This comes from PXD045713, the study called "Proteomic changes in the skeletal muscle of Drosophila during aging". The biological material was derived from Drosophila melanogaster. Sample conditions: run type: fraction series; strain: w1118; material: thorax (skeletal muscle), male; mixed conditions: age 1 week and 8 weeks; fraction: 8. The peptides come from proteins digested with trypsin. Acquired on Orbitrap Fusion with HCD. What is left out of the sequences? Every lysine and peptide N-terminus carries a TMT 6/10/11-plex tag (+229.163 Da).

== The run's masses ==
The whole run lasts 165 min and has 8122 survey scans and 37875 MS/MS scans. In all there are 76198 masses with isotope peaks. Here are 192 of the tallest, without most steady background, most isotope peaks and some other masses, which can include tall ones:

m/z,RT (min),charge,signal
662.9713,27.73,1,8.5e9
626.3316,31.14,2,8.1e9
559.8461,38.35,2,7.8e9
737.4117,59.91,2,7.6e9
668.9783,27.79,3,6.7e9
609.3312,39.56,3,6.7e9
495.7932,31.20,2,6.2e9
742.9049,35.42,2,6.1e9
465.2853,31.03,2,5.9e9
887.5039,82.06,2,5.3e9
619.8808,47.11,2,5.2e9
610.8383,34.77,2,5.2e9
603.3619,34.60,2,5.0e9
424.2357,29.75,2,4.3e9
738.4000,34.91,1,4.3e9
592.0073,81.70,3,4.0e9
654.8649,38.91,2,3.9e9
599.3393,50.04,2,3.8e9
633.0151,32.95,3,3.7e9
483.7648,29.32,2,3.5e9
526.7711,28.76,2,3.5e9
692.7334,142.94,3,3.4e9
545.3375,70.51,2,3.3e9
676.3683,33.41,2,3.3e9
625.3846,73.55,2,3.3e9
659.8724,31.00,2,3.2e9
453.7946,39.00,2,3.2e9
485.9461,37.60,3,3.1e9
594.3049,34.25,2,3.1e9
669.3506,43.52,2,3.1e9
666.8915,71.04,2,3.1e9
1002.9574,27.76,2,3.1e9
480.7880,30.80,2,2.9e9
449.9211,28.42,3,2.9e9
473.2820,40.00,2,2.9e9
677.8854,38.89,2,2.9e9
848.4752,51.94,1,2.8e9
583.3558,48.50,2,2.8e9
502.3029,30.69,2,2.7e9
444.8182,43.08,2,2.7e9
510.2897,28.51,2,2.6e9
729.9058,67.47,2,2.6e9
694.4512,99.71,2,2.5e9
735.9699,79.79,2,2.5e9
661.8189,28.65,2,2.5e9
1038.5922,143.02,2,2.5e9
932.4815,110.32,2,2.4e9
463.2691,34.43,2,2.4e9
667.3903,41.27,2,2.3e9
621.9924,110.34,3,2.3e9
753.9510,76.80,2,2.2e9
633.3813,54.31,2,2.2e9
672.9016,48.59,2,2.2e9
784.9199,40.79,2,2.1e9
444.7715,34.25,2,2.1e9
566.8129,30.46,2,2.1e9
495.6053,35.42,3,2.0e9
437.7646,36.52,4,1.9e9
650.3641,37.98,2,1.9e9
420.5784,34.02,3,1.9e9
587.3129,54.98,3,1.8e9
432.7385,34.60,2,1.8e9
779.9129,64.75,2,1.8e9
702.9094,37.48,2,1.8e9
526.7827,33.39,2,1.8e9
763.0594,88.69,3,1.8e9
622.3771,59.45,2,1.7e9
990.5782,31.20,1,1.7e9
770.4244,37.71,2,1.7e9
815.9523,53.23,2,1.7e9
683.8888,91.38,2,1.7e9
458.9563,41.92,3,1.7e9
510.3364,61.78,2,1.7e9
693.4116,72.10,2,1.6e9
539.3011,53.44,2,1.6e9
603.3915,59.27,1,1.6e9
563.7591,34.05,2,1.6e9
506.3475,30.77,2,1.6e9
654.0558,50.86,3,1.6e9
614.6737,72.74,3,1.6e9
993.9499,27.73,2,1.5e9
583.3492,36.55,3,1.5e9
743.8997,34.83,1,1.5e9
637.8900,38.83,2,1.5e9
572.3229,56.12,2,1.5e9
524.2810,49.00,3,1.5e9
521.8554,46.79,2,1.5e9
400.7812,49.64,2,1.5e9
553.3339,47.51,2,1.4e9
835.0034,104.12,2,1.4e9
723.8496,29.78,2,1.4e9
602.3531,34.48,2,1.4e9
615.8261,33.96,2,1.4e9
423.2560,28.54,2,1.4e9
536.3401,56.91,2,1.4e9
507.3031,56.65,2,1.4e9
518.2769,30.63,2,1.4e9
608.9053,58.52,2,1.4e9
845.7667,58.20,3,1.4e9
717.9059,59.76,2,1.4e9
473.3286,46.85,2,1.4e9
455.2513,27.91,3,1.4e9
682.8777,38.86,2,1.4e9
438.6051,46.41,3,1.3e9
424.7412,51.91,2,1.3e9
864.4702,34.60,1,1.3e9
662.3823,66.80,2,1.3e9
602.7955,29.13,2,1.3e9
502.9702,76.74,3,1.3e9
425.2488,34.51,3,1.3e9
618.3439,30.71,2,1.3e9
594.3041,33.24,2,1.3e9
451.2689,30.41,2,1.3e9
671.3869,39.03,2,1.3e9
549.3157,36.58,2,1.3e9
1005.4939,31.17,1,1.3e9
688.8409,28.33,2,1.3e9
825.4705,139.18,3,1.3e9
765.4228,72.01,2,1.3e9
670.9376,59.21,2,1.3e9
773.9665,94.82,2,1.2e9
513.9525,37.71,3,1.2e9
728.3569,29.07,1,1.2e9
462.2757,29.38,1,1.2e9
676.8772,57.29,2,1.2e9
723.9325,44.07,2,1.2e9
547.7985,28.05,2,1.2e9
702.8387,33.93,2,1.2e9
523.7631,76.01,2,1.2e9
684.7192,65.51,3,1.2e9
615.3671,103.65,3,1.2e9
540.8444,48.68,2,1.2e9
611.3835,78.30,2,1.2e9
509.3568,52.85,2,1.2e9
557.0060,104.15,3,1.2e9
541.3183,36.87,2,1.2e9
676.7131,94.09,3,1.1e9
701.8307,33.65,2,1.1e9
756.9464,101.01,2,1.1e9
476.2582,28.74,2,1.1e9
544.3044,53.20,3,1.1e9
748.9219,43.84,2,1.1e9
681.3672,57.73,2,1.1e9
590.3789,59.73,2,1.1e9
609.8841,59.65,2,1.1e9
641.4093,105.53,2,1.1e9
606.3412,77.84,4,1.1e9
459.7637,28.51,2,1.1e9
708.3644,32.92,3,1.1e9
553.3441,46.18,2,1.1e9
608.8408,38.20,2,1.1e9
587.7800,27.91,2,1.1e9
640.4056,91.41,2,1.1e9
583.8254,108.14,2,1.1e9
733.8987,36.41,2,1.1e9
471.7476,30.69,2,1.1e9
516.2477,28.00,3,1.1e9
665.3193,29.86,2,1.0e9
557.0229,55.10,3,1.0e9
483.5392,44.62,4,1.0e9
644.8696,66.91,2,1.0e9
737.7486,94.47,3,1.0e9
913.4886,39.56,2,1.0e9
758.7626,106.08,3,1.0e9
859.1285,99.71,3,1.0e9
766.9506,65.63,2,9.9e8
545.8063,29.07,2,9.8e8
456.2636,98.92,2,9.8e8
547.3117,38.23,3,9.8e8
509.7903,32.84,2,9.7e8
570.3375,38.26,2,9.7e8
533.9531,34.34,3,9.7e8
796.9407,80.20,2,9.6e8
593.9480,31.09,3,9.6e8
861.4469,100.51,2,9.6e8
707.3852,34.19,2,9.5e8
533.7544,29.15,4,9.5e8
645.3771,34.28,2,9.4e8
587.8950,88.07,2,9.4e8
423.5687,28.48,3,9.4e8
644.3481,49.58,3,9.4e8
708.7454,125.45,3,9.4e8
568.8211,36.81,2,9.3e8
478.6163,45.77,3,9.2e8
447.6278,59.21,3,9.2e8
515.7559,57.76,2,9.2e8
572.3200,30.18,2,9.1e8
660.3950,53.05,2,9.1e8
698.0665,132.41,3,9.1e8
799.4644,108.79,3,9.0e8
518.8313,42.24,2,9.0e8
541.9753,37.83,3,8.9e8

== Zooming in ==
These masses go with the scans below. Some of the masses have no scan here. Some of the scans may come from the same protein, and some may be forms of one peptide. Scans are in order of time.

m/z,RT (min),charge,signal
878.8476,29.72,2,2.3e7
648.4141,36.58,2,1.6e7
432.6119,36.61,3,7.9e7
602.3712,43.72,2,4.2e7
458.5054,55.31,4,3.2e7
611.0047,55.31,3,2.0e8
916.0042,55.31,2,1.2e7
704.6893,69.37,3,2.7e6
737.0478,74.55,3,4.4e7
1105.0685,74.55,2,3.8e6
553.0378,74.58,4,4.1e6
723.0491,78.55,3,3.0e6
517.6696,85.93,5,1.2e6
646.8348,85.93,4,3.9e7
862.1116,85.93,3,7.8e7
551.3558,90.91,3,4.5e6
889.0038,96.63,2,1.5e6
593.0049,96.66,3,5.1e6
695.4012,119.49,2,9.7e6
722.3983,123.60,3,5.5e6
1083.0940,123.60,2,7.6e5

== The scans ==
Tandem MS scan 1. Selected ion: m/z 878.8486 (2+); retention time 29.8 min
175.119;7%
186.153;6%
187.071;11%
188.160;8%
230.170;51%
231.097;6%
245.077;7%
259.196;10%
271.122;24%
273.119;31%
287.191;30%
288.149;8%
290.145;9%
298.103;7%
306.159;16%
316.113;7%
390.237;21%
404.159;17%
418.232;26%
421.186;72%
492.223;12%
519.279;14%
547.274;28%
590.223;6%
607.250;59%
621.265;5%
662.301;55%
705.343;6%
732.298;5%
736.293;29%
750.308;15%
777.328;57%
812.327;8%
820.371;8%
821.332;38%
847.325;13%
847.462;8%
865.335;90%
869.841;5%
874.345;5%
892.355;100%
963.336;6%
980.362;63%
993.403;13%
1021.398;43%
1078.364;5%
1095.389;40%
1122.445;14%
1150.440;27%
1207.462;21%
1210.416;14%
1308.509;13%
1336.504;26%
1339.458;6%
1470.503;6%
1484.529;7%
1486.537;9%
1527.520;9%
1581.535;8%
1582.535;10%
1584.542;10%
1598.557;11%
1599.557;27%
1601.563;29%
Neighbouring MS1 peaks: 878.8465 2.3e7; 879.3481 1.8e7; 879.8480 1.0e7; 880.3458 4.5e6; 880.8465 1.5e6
Peak assignments:
y2 +RD: 290.145
y3 +M: 421.186
y5 +GE: 607.250
y6 +E: 736.293
y7 +E: 865.335
y8 +D: 980.362
y9 +D: 1095.389
y10 +D: 1210.416
y11 +E: 1339.458
y12 +M: 1470.503
b1 +G: 287.191
b2 +M: 418.232
b3 +E: 547.274
b4 +D: 662.301
b5 +D: 777.328
b6 +D: 892.355
b7 +E: 1021.398
b8 +E: 1150.440
b9 +G: 1207.462
b10 +E: 1336.504
b12++ +MR: 812.327
y2-NH3: 273.119
y3-NH3: 404.159
y5-NH3: 590.223
y7-H2O: 847.325
y8-NH3: 963.336
y9-NH3: 1078.364
b6-H2O: 874.345
a1: 259.196
a2: 390.237
a3: 519.279
a7: 993.403
a8: 1122.445
a10: 1308.509
prec-H2O++: 869.841
internal EG: 187.071
internal ED: 245.077
internal MR: 288.149
internal EEG-H2O: 298.103
internal EEG: 316.113
intact tag: 230.170
Match: GMEDDDEEGEMRD
Conf.: high
From: Small nuclear ribonucleoprotein F (SmF, Q24297)

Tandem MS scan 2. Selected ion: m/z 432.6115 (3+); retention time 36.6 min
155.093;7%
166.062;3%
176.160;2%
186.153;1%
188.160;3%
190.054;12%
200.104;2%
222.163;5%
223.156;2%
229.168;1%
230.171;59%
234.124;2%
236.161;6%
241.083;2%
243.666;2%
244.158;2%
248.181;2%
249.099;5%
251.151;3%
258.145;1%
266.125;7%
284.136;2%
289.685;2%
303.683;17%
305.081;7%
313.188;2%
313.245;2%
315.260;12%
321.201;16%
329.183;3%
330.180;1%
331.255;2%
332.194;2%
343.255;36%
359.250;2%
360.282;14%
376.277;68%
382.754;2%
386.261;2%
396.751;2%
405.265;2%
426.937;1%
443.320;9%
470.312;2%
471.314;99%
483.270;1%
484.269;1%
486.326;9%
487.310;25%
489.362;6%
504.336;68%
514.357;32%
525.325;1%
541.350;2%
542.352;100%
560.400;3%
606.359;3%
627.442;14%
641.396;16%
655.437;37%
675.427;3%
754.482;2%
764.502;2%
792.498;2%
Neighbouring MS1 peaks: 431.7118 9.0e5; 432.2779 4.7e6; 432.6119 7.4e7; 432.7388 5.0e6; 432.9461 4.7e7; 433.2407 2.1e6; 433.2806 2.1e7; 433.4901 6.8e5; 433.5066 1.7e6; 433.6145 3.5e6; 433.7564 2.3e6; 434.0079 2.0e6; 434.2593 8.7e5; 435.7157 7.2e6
Peak assignments:
y1 +K: 376.277
y2 +Q: 504.336
y3 +H: 641.396
y3++: 321.201
y4 +L: 754.482
b1 +L: 343.255
b2 +Q: 471.314
b3 +A: 542.352
b4 +L: 655.437
b5 +H: 792.498
b5++: 396.751
y1-NH3: 359.250
y2-H2O: 486.326
y2-NH3: 487.310
y2-NH3++: 244.158
b3-NH3: 525.325
a1: 315.260
a2: 443.320
a3: 514.357
a4: 627.442
a5: 764.502
prec-NH3+++: 426.937
internal QA: 200.104
internal LH-CO: 223.156
internal LH: 251.151
internal HQ: 266.125
internal QAL: 313.188
intact tag: 230.171
Match: LQALHQK
Conf.: high
From: Hsc70Cb, isoform G (Hsp110, M9MSL3)

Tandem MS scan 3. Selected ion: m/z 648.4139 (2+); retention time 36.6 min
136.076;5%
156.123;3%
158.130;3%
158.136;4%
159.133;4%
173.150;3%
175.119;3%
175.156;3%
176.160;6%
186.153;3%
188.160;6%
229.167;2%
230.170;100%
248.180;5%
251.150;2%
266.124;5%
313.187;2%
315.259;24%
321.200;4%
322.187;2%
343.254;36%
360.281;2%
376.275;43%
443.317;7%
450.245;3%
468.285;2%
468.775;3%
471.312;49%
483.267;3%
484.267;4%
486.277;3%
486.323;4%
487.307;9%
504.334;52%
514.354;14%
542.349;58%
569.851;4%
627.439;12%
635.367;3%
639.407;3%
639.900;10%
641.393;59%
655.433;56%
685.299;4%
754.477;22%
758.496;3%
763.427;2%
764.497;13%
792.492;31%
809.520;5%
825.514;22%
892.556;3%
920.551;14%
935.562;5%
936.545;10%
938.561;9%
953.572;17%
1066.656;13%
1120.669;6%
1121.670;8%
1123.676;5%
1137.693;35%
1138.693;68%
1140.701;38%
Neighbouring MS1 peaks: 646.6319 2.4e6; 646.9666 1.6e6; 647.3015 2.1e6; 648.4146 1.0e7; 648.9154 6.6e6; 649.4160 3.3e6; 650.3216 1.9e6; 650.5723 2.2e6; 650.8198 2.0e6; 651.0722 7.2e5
The same neutral mass as scan 2, at another charge and at about the same time. Recurring here: that scan's b2, b3, b4, b5, y1, y2, y3 and y4.
Peak assignments:
y1 +K: 376.275
y2 +Q: 504.334
y3 +H: 641.393
y4 +L: 754.477
y5 +A: 825.514
y6 +Q: 953.572
b1 +L: 343.254
b2 +Q: 471.312
b3 +A: 542.349
b4 +L: 655.433
b5 +H: 792.492
b6 +Q: 920.551
y2-H2O: 486.323
y2-NH3: 487.307
y6-NH3: 936.545
y6-NH3++: 468.775
a1: 315.259
a2: 443.317
a3: 514.354
a4: 627.439
a5: 764.497
a6: 892.556
prec-H2O++: 639.407
prec-NH3++: 639.900
internal LH: 251.150
internal HQ: 266.124
internal QAL: 313.187
internal ALH: 322.187
internal QALH: 450.245
intact tag: 230.170
Match: LQALHQK
Conf.: high
From: Hsc70Cb, isoform G (Hsp110, M9MSL3)

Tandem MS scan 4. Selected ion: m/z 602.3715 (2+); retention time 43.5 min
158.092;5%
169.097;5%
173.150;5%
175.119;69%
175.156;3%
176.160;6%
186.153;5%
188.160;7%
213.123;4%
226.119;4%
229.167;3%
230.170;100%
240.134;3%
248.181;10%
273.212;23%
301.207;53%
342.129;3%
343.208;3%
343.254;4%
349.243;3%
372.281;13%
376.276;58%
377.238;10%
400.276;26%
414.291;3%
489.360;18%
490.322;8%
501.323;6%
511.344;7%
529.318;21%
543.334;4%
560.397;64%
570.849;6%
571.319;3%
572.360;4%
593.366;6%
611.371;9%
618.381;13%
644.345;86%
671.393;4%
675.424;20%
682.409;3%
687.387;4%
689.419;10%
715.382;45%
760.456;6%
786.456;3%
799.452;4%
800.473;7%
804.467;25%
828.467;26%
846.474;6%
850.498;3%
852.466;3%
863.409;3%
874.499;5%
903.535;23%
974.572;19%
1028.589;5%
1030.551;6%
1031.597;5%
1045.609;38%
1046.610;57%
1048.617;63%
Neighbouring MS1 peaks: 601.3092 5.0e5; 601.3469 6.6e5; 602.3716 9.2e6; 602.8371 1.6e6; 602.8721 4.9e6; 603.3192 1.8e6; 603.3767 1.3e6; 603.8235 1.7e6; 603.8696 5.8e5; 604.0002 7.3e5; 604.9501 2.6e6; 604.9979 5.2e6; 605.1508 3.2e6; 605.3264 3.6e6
Peak assignments:
y1 +K: 376.276
y2 +I: 489.360
y3 +A: 560.397
y4 +D: 675.424
y5 +E: 804.467
y6 +V: 903.535
b1 +A: 301.207
b2 +V: 400.276
b3 +E: 529.318
b4 +D: 644.345
b5 +A: 715.382
b6 +I: 828.467
y5-H2O: 786.456
a1: 273.212
a2: 372.281
a3: 501.323
a5: 687.387
a6: 800.473
prec-H2O++: 593.366
intact tag: 230.170
Match: AVEDAIK
Conf.: high
From: GH27759p (Dmel\CG1136, Q9VZJ2)

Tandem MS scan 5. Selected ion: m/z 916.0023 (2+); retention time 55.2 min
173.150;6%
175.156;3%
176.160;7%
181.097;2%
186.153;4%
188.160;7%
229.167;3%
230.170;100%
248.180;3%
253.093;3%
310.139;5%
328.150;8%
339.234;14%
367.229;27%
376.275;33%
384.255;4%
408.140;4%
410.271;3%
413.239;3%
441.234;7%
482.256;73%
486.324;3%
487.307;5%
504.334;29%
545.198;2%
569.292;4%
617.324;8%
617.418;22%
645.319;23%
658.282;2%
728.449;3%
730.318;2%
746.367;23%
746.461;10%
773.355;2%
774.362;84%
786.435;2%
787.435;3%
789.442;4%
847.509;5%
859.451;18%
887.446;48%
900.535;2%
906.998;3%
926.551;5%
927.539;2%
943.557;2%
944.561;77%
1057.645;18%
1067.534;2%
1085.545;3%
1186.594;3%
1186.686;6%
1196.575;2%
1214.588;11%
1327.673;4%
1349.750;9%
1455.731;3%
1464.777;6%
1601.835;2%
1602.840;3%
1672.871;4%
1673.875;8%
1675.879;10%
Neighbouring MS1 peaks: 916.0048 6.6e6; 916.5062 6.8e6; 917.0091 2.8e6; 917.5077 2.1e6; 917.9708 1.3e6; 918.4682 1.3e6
Peak assignments:
y1 +K: 376.275
y2 +Q: 504.334
y3 +I: 617.418
y4 +E: 746.461
y5 +T: 847.509
y6 +P: 944.561
y7 +L: 1057.645
y8 +E: 1186.686
y9 +Y: 1349.750
y10 +D: 1464.777
b1 +H: 367.229
b2 +D: 482.256
b3 +Y: 645.319
b4 +E: 774.362
b5 +L: 887.446
b7 +PT: 1085.545
b8 +E: 1214.588
b9 +I: 1327.673
b10 +Q: 1455.731
y2-H2O: 486.324
y2-NH3: 487.307
y4-H2O: 728.449
y6-H2O: 926.551
y6-NH3: 927.539
b7-H2O: 1067.534
b8-H2O: 1196.575
a1: 339.234
a3: 617.324
a4: 746.367
a5: 859.451
a8: 1186.594
prec-H2O++: 906.998
internal PTE-H2O: 310.139
internal PTE: 328.150
internal DYE: 408.140
internal ELPT: 441.234
internal PTEIQ: 569.292
intact tag: 230.170
Match: HDYELPTEIQK
Conf.: high
From: Trehalose 6-phosphate phosphatase (Tpp, C9QPE7)

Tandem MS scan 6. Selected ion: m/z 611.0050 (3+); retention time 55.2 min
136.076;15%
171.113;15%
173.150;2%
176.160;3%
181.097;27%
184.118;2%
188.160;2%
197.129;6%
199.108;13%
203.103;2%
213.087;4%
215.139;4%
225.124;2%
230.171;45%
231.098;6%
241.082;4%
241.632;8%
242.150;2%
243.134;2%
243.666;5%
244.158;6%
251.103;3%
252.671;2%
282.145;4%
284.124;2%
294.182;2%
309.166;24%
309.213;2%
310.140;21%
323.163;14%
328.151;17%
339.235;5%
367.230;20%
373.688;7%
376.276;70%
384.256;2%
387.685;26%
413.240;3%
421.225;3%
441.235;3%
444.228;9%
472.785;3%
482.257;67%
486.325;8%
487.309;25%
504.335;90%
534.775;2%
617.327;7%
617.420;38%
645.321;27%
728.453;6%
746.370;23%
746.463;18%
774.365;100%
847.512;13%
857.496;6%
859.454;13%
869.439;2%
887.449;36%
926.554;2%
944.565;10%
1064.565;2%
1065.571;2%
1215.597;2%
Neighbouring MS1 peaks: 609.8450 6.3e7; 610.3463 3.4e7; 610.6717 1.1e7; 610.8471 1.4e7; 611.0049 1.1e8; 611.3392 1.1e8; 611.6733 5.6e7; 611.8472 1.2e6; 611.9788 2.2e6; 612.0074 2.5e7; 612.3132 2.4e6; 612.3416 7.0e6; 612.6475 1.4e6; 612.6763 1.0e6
Same neutral mass as scan 5, in a different charge state and at about the same time. Shared peaks include scan 5's b4, b5, y1, y2, y3, y4, y5 and y6.
Peak assignments:
y1 +K: 376.276
y2 +Q: 504.335
y2++: 252.671
y3 +I: 617.420
y3++: 309.213
y4 +E: 746.463
y5 +T: 847.512
y6 +P: 944.565
y6++: 472.785
b1 +H: 367.230
b1++: 184.118
b2 +D: 482.257
b2++: 241.632
b3 +Y: 645.321
b3++: 323.163
b4 +E: 774.365
b4++: 387.685
b5 +L: 887.449
b5++: 444.228
y2-H2O: 486.325
y2-NH3: 487.309
y2-NH3++: 244.158
y4-H2O: 728.453
y6-H2O: 926.554
b5-H2O: 869.439
a1: 339.235
a3: 617.327
a4: 746.370
a5: 859.454
internal PT-CO: 171.113
internal PT-H2O: 181.097
internal PT: 199.108
internal TE-CO: 203.103
internal TE-H2O: 213.087
internal EL-CO: 215.139
internal EL-H2O: 225.124
internal TE: 231.098
internal IQ: 242.150
internal EL: 243.134
internal PTE-H2O: 310.140
internal PTE: 328.151
internal ELPT: 441.235
Y immonium: 136.076
intact tag: 230.171
Match: HDYELPTEIQK
Conf.: high
From: Trehalose 6-phosphate phosphatase (Tpp, C9QPE7)

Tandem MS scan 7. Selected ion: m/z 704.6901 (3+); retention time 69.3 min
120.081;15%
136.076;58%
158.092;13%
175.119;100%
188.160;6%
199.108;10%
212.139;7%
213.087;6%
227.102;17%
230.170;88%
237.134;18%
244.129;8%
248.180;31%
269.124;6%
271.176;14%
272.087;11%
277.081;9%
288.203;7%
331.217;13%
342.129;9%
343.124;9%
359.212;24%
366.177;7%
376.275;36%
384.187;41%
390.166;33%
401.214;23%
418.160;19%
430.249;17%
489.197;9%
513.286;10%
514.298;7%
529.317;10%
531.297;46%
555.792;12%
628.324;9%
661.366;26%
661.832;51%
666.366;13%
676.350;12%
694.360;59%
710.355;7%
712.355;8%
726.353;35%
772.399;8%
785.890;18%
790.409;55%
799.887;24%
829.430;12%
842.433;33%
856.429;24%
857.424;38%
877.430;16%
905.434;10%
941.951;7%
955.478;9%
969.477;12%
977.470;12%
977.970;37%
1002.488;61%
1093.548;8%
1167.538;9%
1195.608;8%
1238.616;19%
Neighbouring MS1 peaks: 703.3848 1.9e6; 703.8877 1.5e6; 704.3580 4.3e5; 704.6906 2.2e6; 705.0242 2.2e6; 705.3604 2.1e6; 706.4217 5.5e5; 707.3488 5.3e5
Peak assignments:
y1 +R: 175.119
y3 +PE: 401.214
y4 +L: 514.298
y5 +F: 661.366
y6 +E: 790.409
y7 +D: 905.434
y8 +P: 1002.488
y10++ +PR: 628.324
y14++: 877.430
b1 +E: 359.212
b2 +A: 430.249
b3 +T: 531.297
b4 +Y: 694.360
b5 +Y: 857.424
b7++ +PR: 555.792
b9++ +PD: 661.832
b10++ +E: 726.353
b11++ +F: 799.887
b12++ +L: 856.429
b14++ +PE: 969.477
y1-NH3: 158.092
y3-NH3: 384.187
y6-H2O: 772.399
y10-NH3: 1238.616
b3-H2O: 513.286
b4-H2O: 676.350
b7-NH3: 1093.548
a1: 331.217
a4: 666.366
a5: 829.430
internal PE-CO: 199.108
internal PD: 213.087
internal PE: 227.102
internal PDE: 342.129
internal PDEF: 489.197
F immonium: 120.081
Y immonium: 136.076
intact tag: 230.170
Match: EATYYPRPDEFLPER
Conf.: high
From: Probable cytochrome P450 12d1 distal, mitochondrial (Cyp12d1-d, Q7KR10) (or a close relative)

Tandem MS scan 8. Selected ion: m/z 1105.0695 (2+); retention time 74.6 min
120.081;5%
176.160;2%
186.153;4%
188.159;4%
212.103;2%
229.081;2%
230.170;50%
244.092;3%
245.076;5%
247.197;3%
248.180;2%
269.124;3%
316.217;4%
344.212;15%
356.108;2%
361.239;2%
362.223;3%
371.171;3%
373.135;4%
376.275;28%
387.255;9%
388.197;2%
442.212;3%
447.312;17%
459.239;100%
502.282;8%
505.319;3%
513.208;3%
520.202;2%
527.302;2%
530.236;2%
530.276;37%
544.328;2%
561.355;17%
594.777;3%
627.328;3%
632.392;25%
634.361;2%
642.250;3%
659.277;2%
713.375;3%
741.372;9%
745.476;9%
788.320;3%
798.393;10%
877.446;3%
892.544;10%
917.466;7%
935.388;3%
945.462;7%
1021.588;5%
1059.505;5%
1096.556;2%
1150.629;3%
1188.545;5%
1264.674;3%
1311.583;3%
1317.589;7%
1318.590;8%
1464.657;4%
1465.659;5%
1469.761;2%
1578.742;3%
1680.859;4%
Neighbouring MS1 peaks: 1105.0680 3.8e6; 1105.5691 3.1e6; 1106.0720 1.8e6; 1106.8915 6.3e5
Peak assignments:
y1 +K: 376.275
y2 +A: 447.312
y3 +N: 561.355
y4 +A: 632.392
y5 +I: 745.476
y6 +F: 892.544
y7 +E: 1021.588
y8 +E: 1150.629
y9 +N: 1264.674
b1 +N: 344.212
b2 +D: 459.239
b3 +A: 530.276
b4 +P: 627.328
b5 +N: 741.372
b6 +G: 798.393
b7 +F: 945.462
b8 +N: 1059.505
b9 +E: 1188.545
b10 +E: 1317.589
b11 +F: 1464.657
y3-NH3: 544.328
b2-NH3: 442.212
a1: 316.217
a3: 502.282
a5: 713.375
a7: 917.466
prec-NH3++: 1096.556
internal PN: 212.103
internal NE: 244.092
internal PNG: 269.124
internal NEE: 373.135
internal FNEE: 520.202
internal PNGFN: 530.236
internal PNGFNE: 659.277
F immonium: 120.081
intact tag: 230.170
b10 isotope: 1318.590
b11 isotope: 1465.659
Match: NDAPNGFNEEFIANAK
Conf.: high
From: Unconventional myosin IC (Myo61F, Q23979)

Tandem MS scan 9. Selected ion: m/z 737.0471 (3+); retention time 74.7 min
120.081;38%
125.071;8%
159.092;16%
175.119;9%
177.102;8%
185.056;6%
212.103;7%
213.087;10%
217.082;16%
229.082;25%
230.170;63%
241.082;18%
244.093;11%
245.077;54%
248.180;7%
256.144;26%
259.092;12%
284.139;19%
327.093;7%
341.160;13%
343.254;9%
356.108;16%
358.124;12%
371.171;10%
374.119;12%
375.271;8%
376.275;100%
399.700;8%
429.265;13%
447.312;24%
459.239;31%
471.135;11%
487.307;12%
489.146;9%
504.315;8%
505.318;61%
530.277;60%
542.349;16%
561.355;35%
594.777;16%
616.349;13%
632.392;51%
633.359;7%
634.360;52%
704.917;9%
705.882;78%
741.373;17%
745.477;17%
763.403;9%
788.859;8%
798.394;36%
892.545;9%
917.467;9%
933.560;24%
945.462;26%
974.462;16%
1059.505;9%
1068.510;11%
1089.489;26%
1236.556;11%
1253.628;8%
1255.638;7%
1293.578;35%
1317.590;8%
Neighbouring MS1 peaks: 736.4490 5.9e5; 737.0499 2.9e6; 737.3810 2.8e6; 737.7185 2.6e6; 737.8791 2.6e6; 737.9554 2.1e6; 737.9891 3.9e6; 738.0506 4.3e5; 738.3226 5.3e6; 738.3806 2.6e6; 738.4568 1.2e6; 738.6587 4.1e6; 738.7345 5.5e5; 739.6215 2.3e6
Same neutral mass as scan 8, in a different charge state and at about the same time. Shared peaks include that scan's b8, b10, y1, y2, y3, y4, y5 and y6.
Peak assignments:
y1 +K: 376.275
y2 +A: 447.312
y3 +N: 561.355
y4 +A: 632.392
y5 +I: 745.477
y6 +F: 892.545
b2 +ND: 459.239
b3 +A: 530.277
b5 +PN: 741.373
b6 +G: 798.394
b7 +F: 945.462
b8 +N: 1059.505
b10 +EE: 1317.590
a7: 917.467
F immonium: 120.081
intact tag: 230.170
Match: NDAPNGFNEEFIANAK
Conf.: high
From: Unconventional myosin IC (Myo61F, Q23979)

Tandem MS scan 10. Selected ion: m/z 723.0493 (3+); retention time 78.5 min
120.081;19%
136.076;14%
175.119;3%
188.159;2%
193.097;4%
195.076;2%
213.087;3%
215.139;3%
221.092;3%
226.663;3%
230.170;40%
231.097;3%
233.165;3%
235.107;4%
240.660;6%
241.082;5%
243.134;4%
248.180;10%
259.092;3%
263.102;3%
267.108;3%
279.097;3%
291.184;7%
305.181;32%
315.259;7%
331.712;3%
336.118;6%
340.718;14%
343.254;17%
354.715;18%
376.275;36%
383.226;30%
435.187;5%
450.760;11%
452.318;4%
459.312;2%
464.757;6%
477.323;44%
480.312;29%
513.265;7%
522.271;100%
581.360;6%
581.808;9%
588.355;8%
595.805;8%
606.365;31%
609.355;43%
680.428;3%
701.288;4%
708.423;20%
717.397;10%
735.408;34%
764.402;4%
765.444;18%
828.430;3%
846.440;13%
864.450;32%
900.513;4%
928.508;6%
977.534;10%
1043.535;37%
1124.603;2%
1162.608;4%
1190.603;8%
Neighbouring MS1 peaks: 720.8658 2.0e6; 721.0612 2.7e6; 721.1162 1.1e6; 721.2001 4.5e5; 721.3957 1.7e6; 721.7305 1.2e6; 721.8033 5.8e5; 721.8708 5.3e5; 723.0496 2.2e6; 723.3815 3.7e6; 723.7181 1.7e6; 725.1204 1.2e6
Peak assignments:
y1 +K: 376.275
y2 +T: 477.323
y3 +E: 606.365
y4 +E: 735.408
y5 +E: 864.450
y6 +L: 977.534
y7 +F: 1124.603
b1 +I: 343.254
b2 +H: 480.312
b2++: 240.660
b3 +E: 609.355
b3++: 305.181
b4 +V: 708.423
b4++: 354.715
b5 +G: 765.444
b5++: 383.226
b6 +Y: 928.508
b6++: 464.757
b7 +D: 1043.535
b7++: 522.271
b8 +F: 1190.603
b8++: 595.805
y2-H2O: 459.312
y3-H2O: 588.355
y4-H2O: 717.397
y5-H2O: 846.440
b7-H2O++: 513.265
a1: 315.259
a2: 452.318
a3: 581.360
a4: 680.428
a6: 900.513
a8: 1162.608
internal GY-CO: 193.097
internal ET-H2O: 213.087
internal LE-CO: 215.139
internal GY: 221.092
internal ET: 231.097
internal DF-CO: 235.107
internal EE-H2O: 241.082
internal LE: 243.134
internal EE: 259.092
internal DF: 263.102
internal HE: 267.108
internal YD: 279.097
internal GYD: 336.118
internal VGYD: 435.187
F immonium: 120.081
Y immonium: 136.076
intact tag: 230.170
Match: IHEVGYDFLEEETK
Conf.: high
From: Protein windbeutel (wbl, O44342)

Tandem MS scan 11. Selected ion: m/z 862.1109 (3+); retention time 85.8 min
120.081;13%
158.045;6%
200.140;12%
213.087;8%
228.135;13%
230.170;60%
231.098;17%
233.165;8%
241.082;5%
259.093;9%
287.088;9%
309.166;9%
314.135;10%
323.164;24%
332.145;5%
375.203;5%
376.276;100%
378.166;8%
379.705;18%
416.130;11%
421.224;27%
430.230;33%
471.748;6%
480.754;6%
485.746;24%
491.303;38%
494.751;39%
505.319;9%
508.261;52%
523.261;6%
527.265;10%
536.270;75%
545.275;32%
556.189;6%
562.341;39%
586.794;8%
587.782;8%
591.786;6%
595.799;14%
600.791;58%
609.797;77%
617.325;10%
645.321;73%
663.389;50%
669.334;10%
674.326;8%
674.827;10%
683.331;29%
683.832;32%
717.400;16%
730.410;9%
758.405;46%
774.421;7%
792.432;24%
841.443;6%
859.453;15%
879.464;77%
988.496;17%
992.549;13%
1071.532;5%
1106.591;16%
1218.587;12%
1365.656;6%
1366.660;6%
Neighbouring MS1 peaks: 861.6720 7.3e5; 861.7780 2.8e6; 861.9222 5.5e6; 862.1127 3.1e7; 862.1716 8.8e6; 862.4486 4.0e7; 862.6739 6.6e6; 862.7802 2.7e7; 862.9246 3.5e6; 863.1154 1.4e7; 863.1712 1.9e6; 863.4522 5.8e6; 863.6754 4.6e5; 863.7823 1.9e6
Peak assignments:
y1 +K: 376.276
y2 +D: 491.303
y3 +A: 562.341
y4 +T: 663.389
y5 +E: 792.432
y6 +S: 879.464
y7 +I: 992.549
y8 +N: 1106.591
b2 +YD: 508.261
b3 +H: 645.321
b3++: 323.164
b4 +L: 758.405
b4++: 379.705
b5 +T: 859.453
b5++: 430.230
b6 +E: 988.496
b6++: 494.751
b7++ +T: 545.275
b8 +E: 1218.587
b8++: 609.797
b9 +F: 1365.656
b9++: 683.331
y5-H2O: 774.421
b5-H2O: 841.443
b5-H2O++: 421.224
b6-H2O++: 485.746
b7-H2O: 1071.532
b7-H2O++: 536.270
b8-H2O++: 600.791
b9-H2O++: 674.326
a3: 617.325
a4: 730.410
internal IN-CO: 200.140
internal TE-H2O: 213.087
internal IN: 228.135
internal TE: 231.098
internal TET-H2O: 314.135
internal TET: 332.145
internal FIN: 375.203
internal TEF: 378.166
F immonium: 120.081
intact tag: 230.170
b9-H2O++ isotope: 674.827
b9++ isotope: 683.832
b9 isotope: 1366.660
Match: YDHLTETEFINISETADK
Conf.: high
From: Hsc70Cb, isoform G (Hsp110, M9MSL3)

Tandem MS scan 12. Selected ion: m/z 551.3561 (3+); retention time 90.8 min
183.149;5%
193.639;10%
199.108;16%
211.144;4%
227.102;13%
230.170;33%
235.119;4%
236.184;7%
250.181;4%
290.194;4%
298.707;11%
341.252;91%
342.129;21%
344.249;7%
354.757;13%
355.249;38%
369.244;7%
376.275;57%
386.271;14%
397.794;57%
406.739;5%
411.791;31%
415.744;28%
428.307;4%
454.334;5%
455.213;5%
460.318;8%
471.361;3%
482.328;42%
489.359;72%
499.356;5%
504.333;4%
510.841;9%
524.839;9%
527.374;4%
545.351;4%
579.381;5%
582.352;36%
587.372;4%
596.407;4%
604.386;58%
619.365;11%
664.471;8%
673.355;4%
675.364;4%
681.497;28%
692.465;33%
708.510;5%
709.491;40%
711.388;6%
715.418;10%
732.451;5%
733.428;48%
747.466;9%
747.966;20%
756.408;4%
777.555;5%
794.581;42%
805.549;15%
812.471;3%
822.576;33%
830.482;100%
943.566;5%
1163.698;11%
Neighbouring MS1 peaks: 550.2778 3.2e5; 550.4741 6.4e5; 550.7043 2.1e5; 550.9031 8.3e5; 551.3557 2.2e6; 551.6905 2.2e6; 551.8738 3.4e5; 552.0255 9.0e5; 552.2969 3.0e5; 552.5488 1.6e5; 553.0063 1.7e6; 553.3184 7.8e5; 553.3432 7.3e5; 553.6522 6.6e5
Peak assignments:
y1 +K: 376.275
y2 +L: 489.359
y3 +D: 604.386
y4 +E: 733.428
y5 +P: 830.482
y5++: 415.744
y6 +L: 943.566
b1 +R: 386.271
b1++: 193.639
b2 +L: 499.356
b2++: 250.181
b3 +P: 596.407
b3++: 298.707
b4 +L: 709.491
b4++: 355.249
b5 +L: 822.576
b5++: 411.791
b6++ +P: 460.318
b7++ +E: 524.839
b8 +D: 1163.698
b8++: 582.352
y4-H2O: 715.418
y5-H2O: 812.471
y5-H2O++: 406.739
b2-NH3: 482.328
b3-NH3: 579.381
b3-NH3++: 290.194
b4-NH3: 692.465
b5-NH3: 805.549
a2: 471.361
a4: 681.497
a5: 794.581
prec-H2O+++: 545.351
internal LP-CO: 183.149
internal PE-CO: 199.108
internal LP: 211.144
internal PE: 227.102
internal PED: 342.129
internal LPED: 455.213
intact tag: 230.170
Match: RLPLLPEDLK
Conf.: high
From: N-acetylgalactosaminyltransferase 6 (Pgant6, Q6WV16)

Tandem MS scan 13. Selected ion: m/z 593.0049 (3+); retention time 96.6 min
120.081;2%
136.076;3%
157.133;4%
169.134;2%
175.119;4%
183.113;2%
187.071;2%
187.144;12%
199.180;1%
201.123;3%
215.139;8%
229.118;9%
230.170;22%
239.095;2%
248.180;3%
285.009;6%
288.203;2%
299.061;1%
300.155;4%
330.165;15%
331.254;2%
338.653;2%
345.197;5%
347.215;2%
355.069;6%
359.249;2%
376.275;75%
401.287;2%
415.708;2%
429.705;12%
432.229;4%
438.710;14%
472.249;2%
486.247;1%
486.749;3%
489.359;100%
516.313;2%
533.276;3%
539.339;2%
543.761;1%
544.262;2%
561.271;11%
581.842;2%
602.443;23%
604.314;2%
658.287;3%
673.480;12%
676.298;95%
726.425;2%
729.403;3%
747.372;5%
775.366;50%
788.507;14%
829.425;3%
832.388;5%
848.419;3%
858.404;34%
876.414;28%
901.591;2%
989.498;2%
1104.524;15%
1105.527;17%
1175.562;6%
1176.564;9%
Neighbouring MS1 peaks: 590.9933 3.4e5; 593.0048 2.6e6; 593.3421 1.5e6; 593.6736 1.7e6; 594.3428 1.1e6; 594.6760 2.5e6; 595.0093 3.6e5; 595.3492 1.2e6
Peak assignments:
y1 +K: 376.275
y2 +L: 489.359
y3 +I: 602.443
y4 +A: 673.480
y5 +D: 788.507
y6 +L: 901.591
b1 +D: 345.197
b2 +S: 432.229
b3 +E: 561.271
b4 +D: 676.298
b5 +V: 775.366
b6 +T: 876.414
b7 +L: 989.498
b8 +D: 1104.524
b9 +A: 1175.562
y1-NH3: 359.249
b4-H2O: 658.287
b6-H2O: 858.404
a3: 533.276
a5: 747.372
a6: 848.419
internal VT-H2O: 183.113
internal DA: 187.071
internal TL-CO: 187.144
internal VT: 201.123
internal TL: 215.139
internal LD: 229.118
internal LDA: 300.155
internal TLD: 330.165
intact tag: 230.170
b8 isotope: 1105.527
Match: DSEDVTLDAILK
Conf.: high
From: RE69557p (SLC22A, Q9VNX2)

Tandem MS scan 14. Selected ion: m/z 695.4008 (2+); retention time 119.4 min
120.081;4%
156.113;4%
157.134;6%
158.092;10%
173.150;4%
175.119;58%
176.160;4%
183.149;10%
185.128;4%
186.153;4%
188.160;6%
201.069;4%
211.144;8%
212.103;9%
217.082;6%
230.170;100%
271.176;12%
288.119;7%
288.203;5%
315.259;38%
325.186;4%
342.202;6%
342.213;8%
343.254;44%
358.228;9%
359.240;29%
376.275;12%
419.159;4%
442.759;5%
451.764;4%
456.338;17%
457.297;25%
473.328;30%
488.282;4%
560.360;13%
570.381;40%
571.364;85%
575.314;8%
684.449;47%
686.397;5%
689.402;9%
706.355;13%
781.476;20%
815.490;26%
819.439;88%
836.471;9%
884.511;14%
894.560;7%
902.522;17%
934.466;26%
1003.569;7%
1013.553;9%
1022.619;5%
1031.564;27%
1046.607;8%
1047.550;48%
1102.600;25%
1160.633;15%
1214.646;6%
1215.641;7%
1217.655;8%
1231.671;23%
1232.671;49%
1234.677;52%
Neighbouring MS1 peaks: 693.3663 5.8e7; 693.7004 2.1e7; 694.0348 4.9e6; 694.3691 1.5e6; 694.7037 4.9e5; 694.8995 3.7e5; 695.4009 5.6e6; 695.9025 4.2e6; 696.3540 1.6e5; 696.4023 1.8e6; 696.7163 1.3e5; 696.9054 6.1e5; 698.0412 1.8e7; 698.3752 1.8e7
Peak assignments:
y1 +R: 175.119
y2 +I: 288.203
y3 +A: 359.240
y4 +E: 488.282
y5 +S: 575.314
y6 +M: 706.355
y7 +I: 819.439
y8 +D: 934.466
y9 +L: 1047.550
b1 +I: 343.254
b2 +L: 456.338
b3 +D: 571.364
b4 +I: 684.449
b5 +M: 815.490
b6 +S: 902.522
b7 +E: 1031.564
b8 +A: 1102.600
y1-NH3: 158.092
y2-NH3: 271.176
y3-NH3: 342.213
b6-H2O: 884.511
b7-H2O: 1013.553
a1: 315.259
a7: 1003.569
prec-H2O++: 686.397
internal AI-CO: 157.134
internal AI: 185.128
internal SE: 217.082
internal SEA: 288.119
internal LDI: 342.202
internal MSEA: 419.159
intact tag: 230.170
Match: ILDIMSEAIR
Conf.: high
From: polyribonucleotide nucleotidyltransferase (PNPase, Q5U1D1)

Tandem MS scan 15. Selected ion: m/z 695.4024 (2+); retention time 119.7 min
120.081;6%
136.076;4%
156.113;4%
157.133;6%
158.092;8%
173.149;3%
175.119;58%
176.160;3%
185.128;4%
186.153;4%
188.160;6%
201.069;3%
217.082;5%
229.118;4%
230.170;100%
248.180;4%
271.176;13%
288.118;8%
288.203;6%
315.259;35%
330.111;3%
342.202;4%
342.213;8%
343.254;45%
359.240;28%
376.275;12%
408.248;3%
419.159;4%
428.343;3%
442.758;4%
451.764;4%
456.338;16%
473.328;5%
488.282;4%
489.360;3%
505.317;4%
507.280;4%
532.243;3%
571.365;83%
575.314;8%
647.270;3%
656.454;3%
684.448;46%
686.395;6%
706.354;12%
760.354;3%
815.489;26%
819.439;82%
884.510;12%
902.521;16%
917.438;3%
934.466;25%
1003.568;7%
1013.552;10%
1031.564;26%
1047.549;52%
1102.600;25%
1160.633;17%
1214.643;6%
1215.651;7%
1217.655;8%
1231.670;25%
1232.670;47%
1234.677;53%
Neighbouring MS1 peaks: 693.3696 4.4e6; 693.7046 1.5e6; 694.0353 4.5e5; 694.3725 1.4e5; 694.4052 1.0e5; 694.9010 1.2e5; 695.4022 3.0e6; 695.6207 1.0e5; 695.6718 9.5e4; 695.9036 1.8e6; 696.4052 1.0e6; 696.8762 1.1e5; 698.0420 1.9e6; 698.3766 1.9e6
The same precursor as scan 14 and at about the same time. Recurring here: scan 14's y2, y3, y4, y5, y6, y7, y8 and y9.
Peak assignments:
y1 +R: 175.119
y2 +I: 288.203
y3 +A: 359.240
y4 +E: 488.282
y5 +S: 575.314
y6 +M: 706.354
y7 +I: 819.439
y8 +D: 934.466
y9 +L: 1047.549
b1 +I: 343.254
b2 +L: 456.338
b3 +D: 571.365
b4 +I: 684.448
b5 +M: 815.489
b6 +S: 902.521
b7 +E: 1031.564
b8 +A: 1102.600
y1-NH3: 158.092
y2-NH3: 271.176
y3-NH3: 342.213
y8-NH3: 917.438
b6-H2O: 884.510
b7-H2O: 1013.552
a1: 315.259
a2: 428.343
a4: 656.454
a7: 1003.568
prec-H2O++: 686.395
internal AI-CO: 157.133
internal AI: 185.128
internal SE: 217.082
internal LD: 229.118
internal SEA: 288.118
internal LDI: 342.202
internal MSEA: 419.159
intact tag: 230.170
Match: ILDIMSEAIR
Conf.: high
From: polyribonucleotide nucleotidyltransferase (PNPase, Q5U1D1)

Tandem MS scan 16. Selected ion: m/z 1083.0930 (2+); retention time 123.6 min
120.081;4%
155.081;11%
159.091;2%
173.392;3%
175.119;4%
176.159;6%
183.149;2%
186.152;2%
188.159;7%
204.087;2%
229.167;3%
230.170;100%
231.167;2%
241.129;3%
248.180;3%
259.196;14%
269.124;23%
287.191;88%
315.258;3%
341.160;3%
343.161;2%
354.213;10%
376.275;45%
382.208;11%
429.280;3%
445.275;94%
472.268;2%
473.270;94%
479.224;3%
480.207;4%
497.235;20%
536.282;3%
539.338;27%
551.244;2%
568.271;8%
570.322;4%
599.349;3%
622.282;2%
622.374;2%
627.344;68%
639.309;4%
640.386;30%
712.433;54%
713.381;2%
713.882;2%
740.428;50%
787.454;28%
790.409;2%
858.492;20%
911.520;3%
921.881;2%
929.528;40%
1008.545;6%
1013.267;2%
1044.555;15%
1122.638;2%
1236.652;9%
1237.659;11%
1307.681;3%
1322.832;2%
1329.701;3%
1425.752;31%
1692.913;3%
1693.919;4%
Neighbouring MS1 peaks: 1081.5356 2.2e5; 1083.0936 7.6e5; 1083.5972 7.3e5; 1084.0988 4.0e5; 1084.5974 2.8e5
Peak assignments:
y1 +K: 376.275
y2 +Y: 539.338
y3 +T: 640.386
y4 +F: 787.454
y5 +A: 858.492
y6 +A: 929.528
y7 +D: 1044.555
y11: 1425.752
y11++: 713.381
y14 +PGL: 1692.913
b1 +G: 287.191
b2 +W: 473.270
b3 +P: 570.322
b4 +G: 627.344
b5 +L: 740.428
b8 +PGN: 1008.545
b10 +ID: 1236.652
b11 +A: 1307.681
y3-H2O: 622.374
y6-H2O: 911.520
a1: 259.196
a2: 445.275
a4: 599.349
a5: 712.433
internal PG: 155.081
internal PGN: 269.124
internal WPG: 341.160
internal NID: 343.161
internal LPGN: 382.208
internal PGNID: 497.235
internal PGLPGN: 536.282
internal PGNIDA: 568.271
F immonium: 120.081
W immonium: 159.091
intact tag: 230.170
y11++ isotope: 713.882
b10 isotope: 1237.659
y14 isotope: 1693.919
Match: GWPGLPGNIDAAFTYK
Conf.: high
From: FI01410p (Mmp1-RC, B5X0I8)

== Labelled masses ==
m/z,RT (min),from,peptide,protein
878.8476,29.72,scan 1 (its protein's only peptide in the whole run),GMEDDDEEGEMRD,SmF (rests on one peptide)
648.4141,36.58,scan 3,LQALHQK,Hsp110
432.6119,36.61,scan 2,LQALHQK,Hsp110
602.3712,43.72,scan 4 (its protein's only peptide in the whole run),AVEDAIK,GH27759p (Q9VZJ2) (rests on one peptide)
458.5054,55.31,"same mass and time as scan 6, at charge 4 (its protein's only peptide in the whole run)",HDYELPTEIQK,Tpp (rests on one peptide)
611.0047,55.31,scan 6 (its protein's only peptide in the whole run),HDYELPTEIQK,Tpp (rests on one peptide)
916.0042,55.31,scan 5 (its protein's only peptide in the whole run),HDYELPTEIQK,Tpp (rests on one peptide)
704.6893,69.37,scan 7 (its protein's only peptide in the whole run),EATYYPRPDEFLPER,Cyp12d1-d (or a close relative) (rests on one peptide)
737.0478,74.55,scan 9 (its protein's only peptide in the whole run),NDAPNGFNEEFIANAK,Myo61F (rests on one peptide)
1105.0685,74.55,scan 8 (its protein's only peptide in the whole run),NDAPNGFNEEFIANAK,Myo61F (rests on one peptide)
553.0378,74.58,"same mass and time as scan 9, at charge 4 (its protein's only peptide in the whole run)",NDAPNGFNEEFIANAK,Myo61F (rests on one peptide)
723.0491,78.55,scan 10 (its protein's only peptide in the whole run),IHEVGYDFLEEETK,wbl (rests on one peptide)
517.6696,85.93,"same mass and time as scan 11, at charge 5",YDHLTETEFINISETADK,Hsp110
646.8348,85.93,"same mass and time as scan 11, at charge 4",YDHLTETEFINISETADK,Hsp110
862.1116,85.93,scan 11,YDHLTETEFINISETADK,Hsp110
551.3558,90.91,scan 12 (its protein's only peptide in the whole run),RLPLLPEDLK,Pgant6 (rests on one peptide)
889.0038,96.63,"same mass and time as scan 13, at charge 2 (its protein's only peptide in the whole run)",DSEDVTLDAILK,SLC22A (rests on one peptide)
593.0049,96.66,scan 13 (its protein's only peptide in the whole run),DSEDVTLDAILK,SLC22A (rests on one peptide)
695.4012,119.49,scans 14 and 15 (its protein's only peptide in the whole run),ILDIMSEAIR,PNPase (rests on one peptide)
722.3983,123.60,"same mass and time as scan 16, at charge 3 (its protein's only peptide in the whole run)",GWPGLPGNIDAAFTYK,Mmp1-RC (rests on one peptide)
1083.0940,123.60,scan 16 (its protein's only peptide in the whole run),GWPGLPGNIDAAFTYK,Mmp1-RC (rests on one peptide)

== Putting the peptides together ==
- Scans 2, 3 and 11: 2 peptides of Hsc70Cb, isoform G (Hsp110, M9MSL3). These scans cover residues 672-678 and 720-737 of its 836 residues.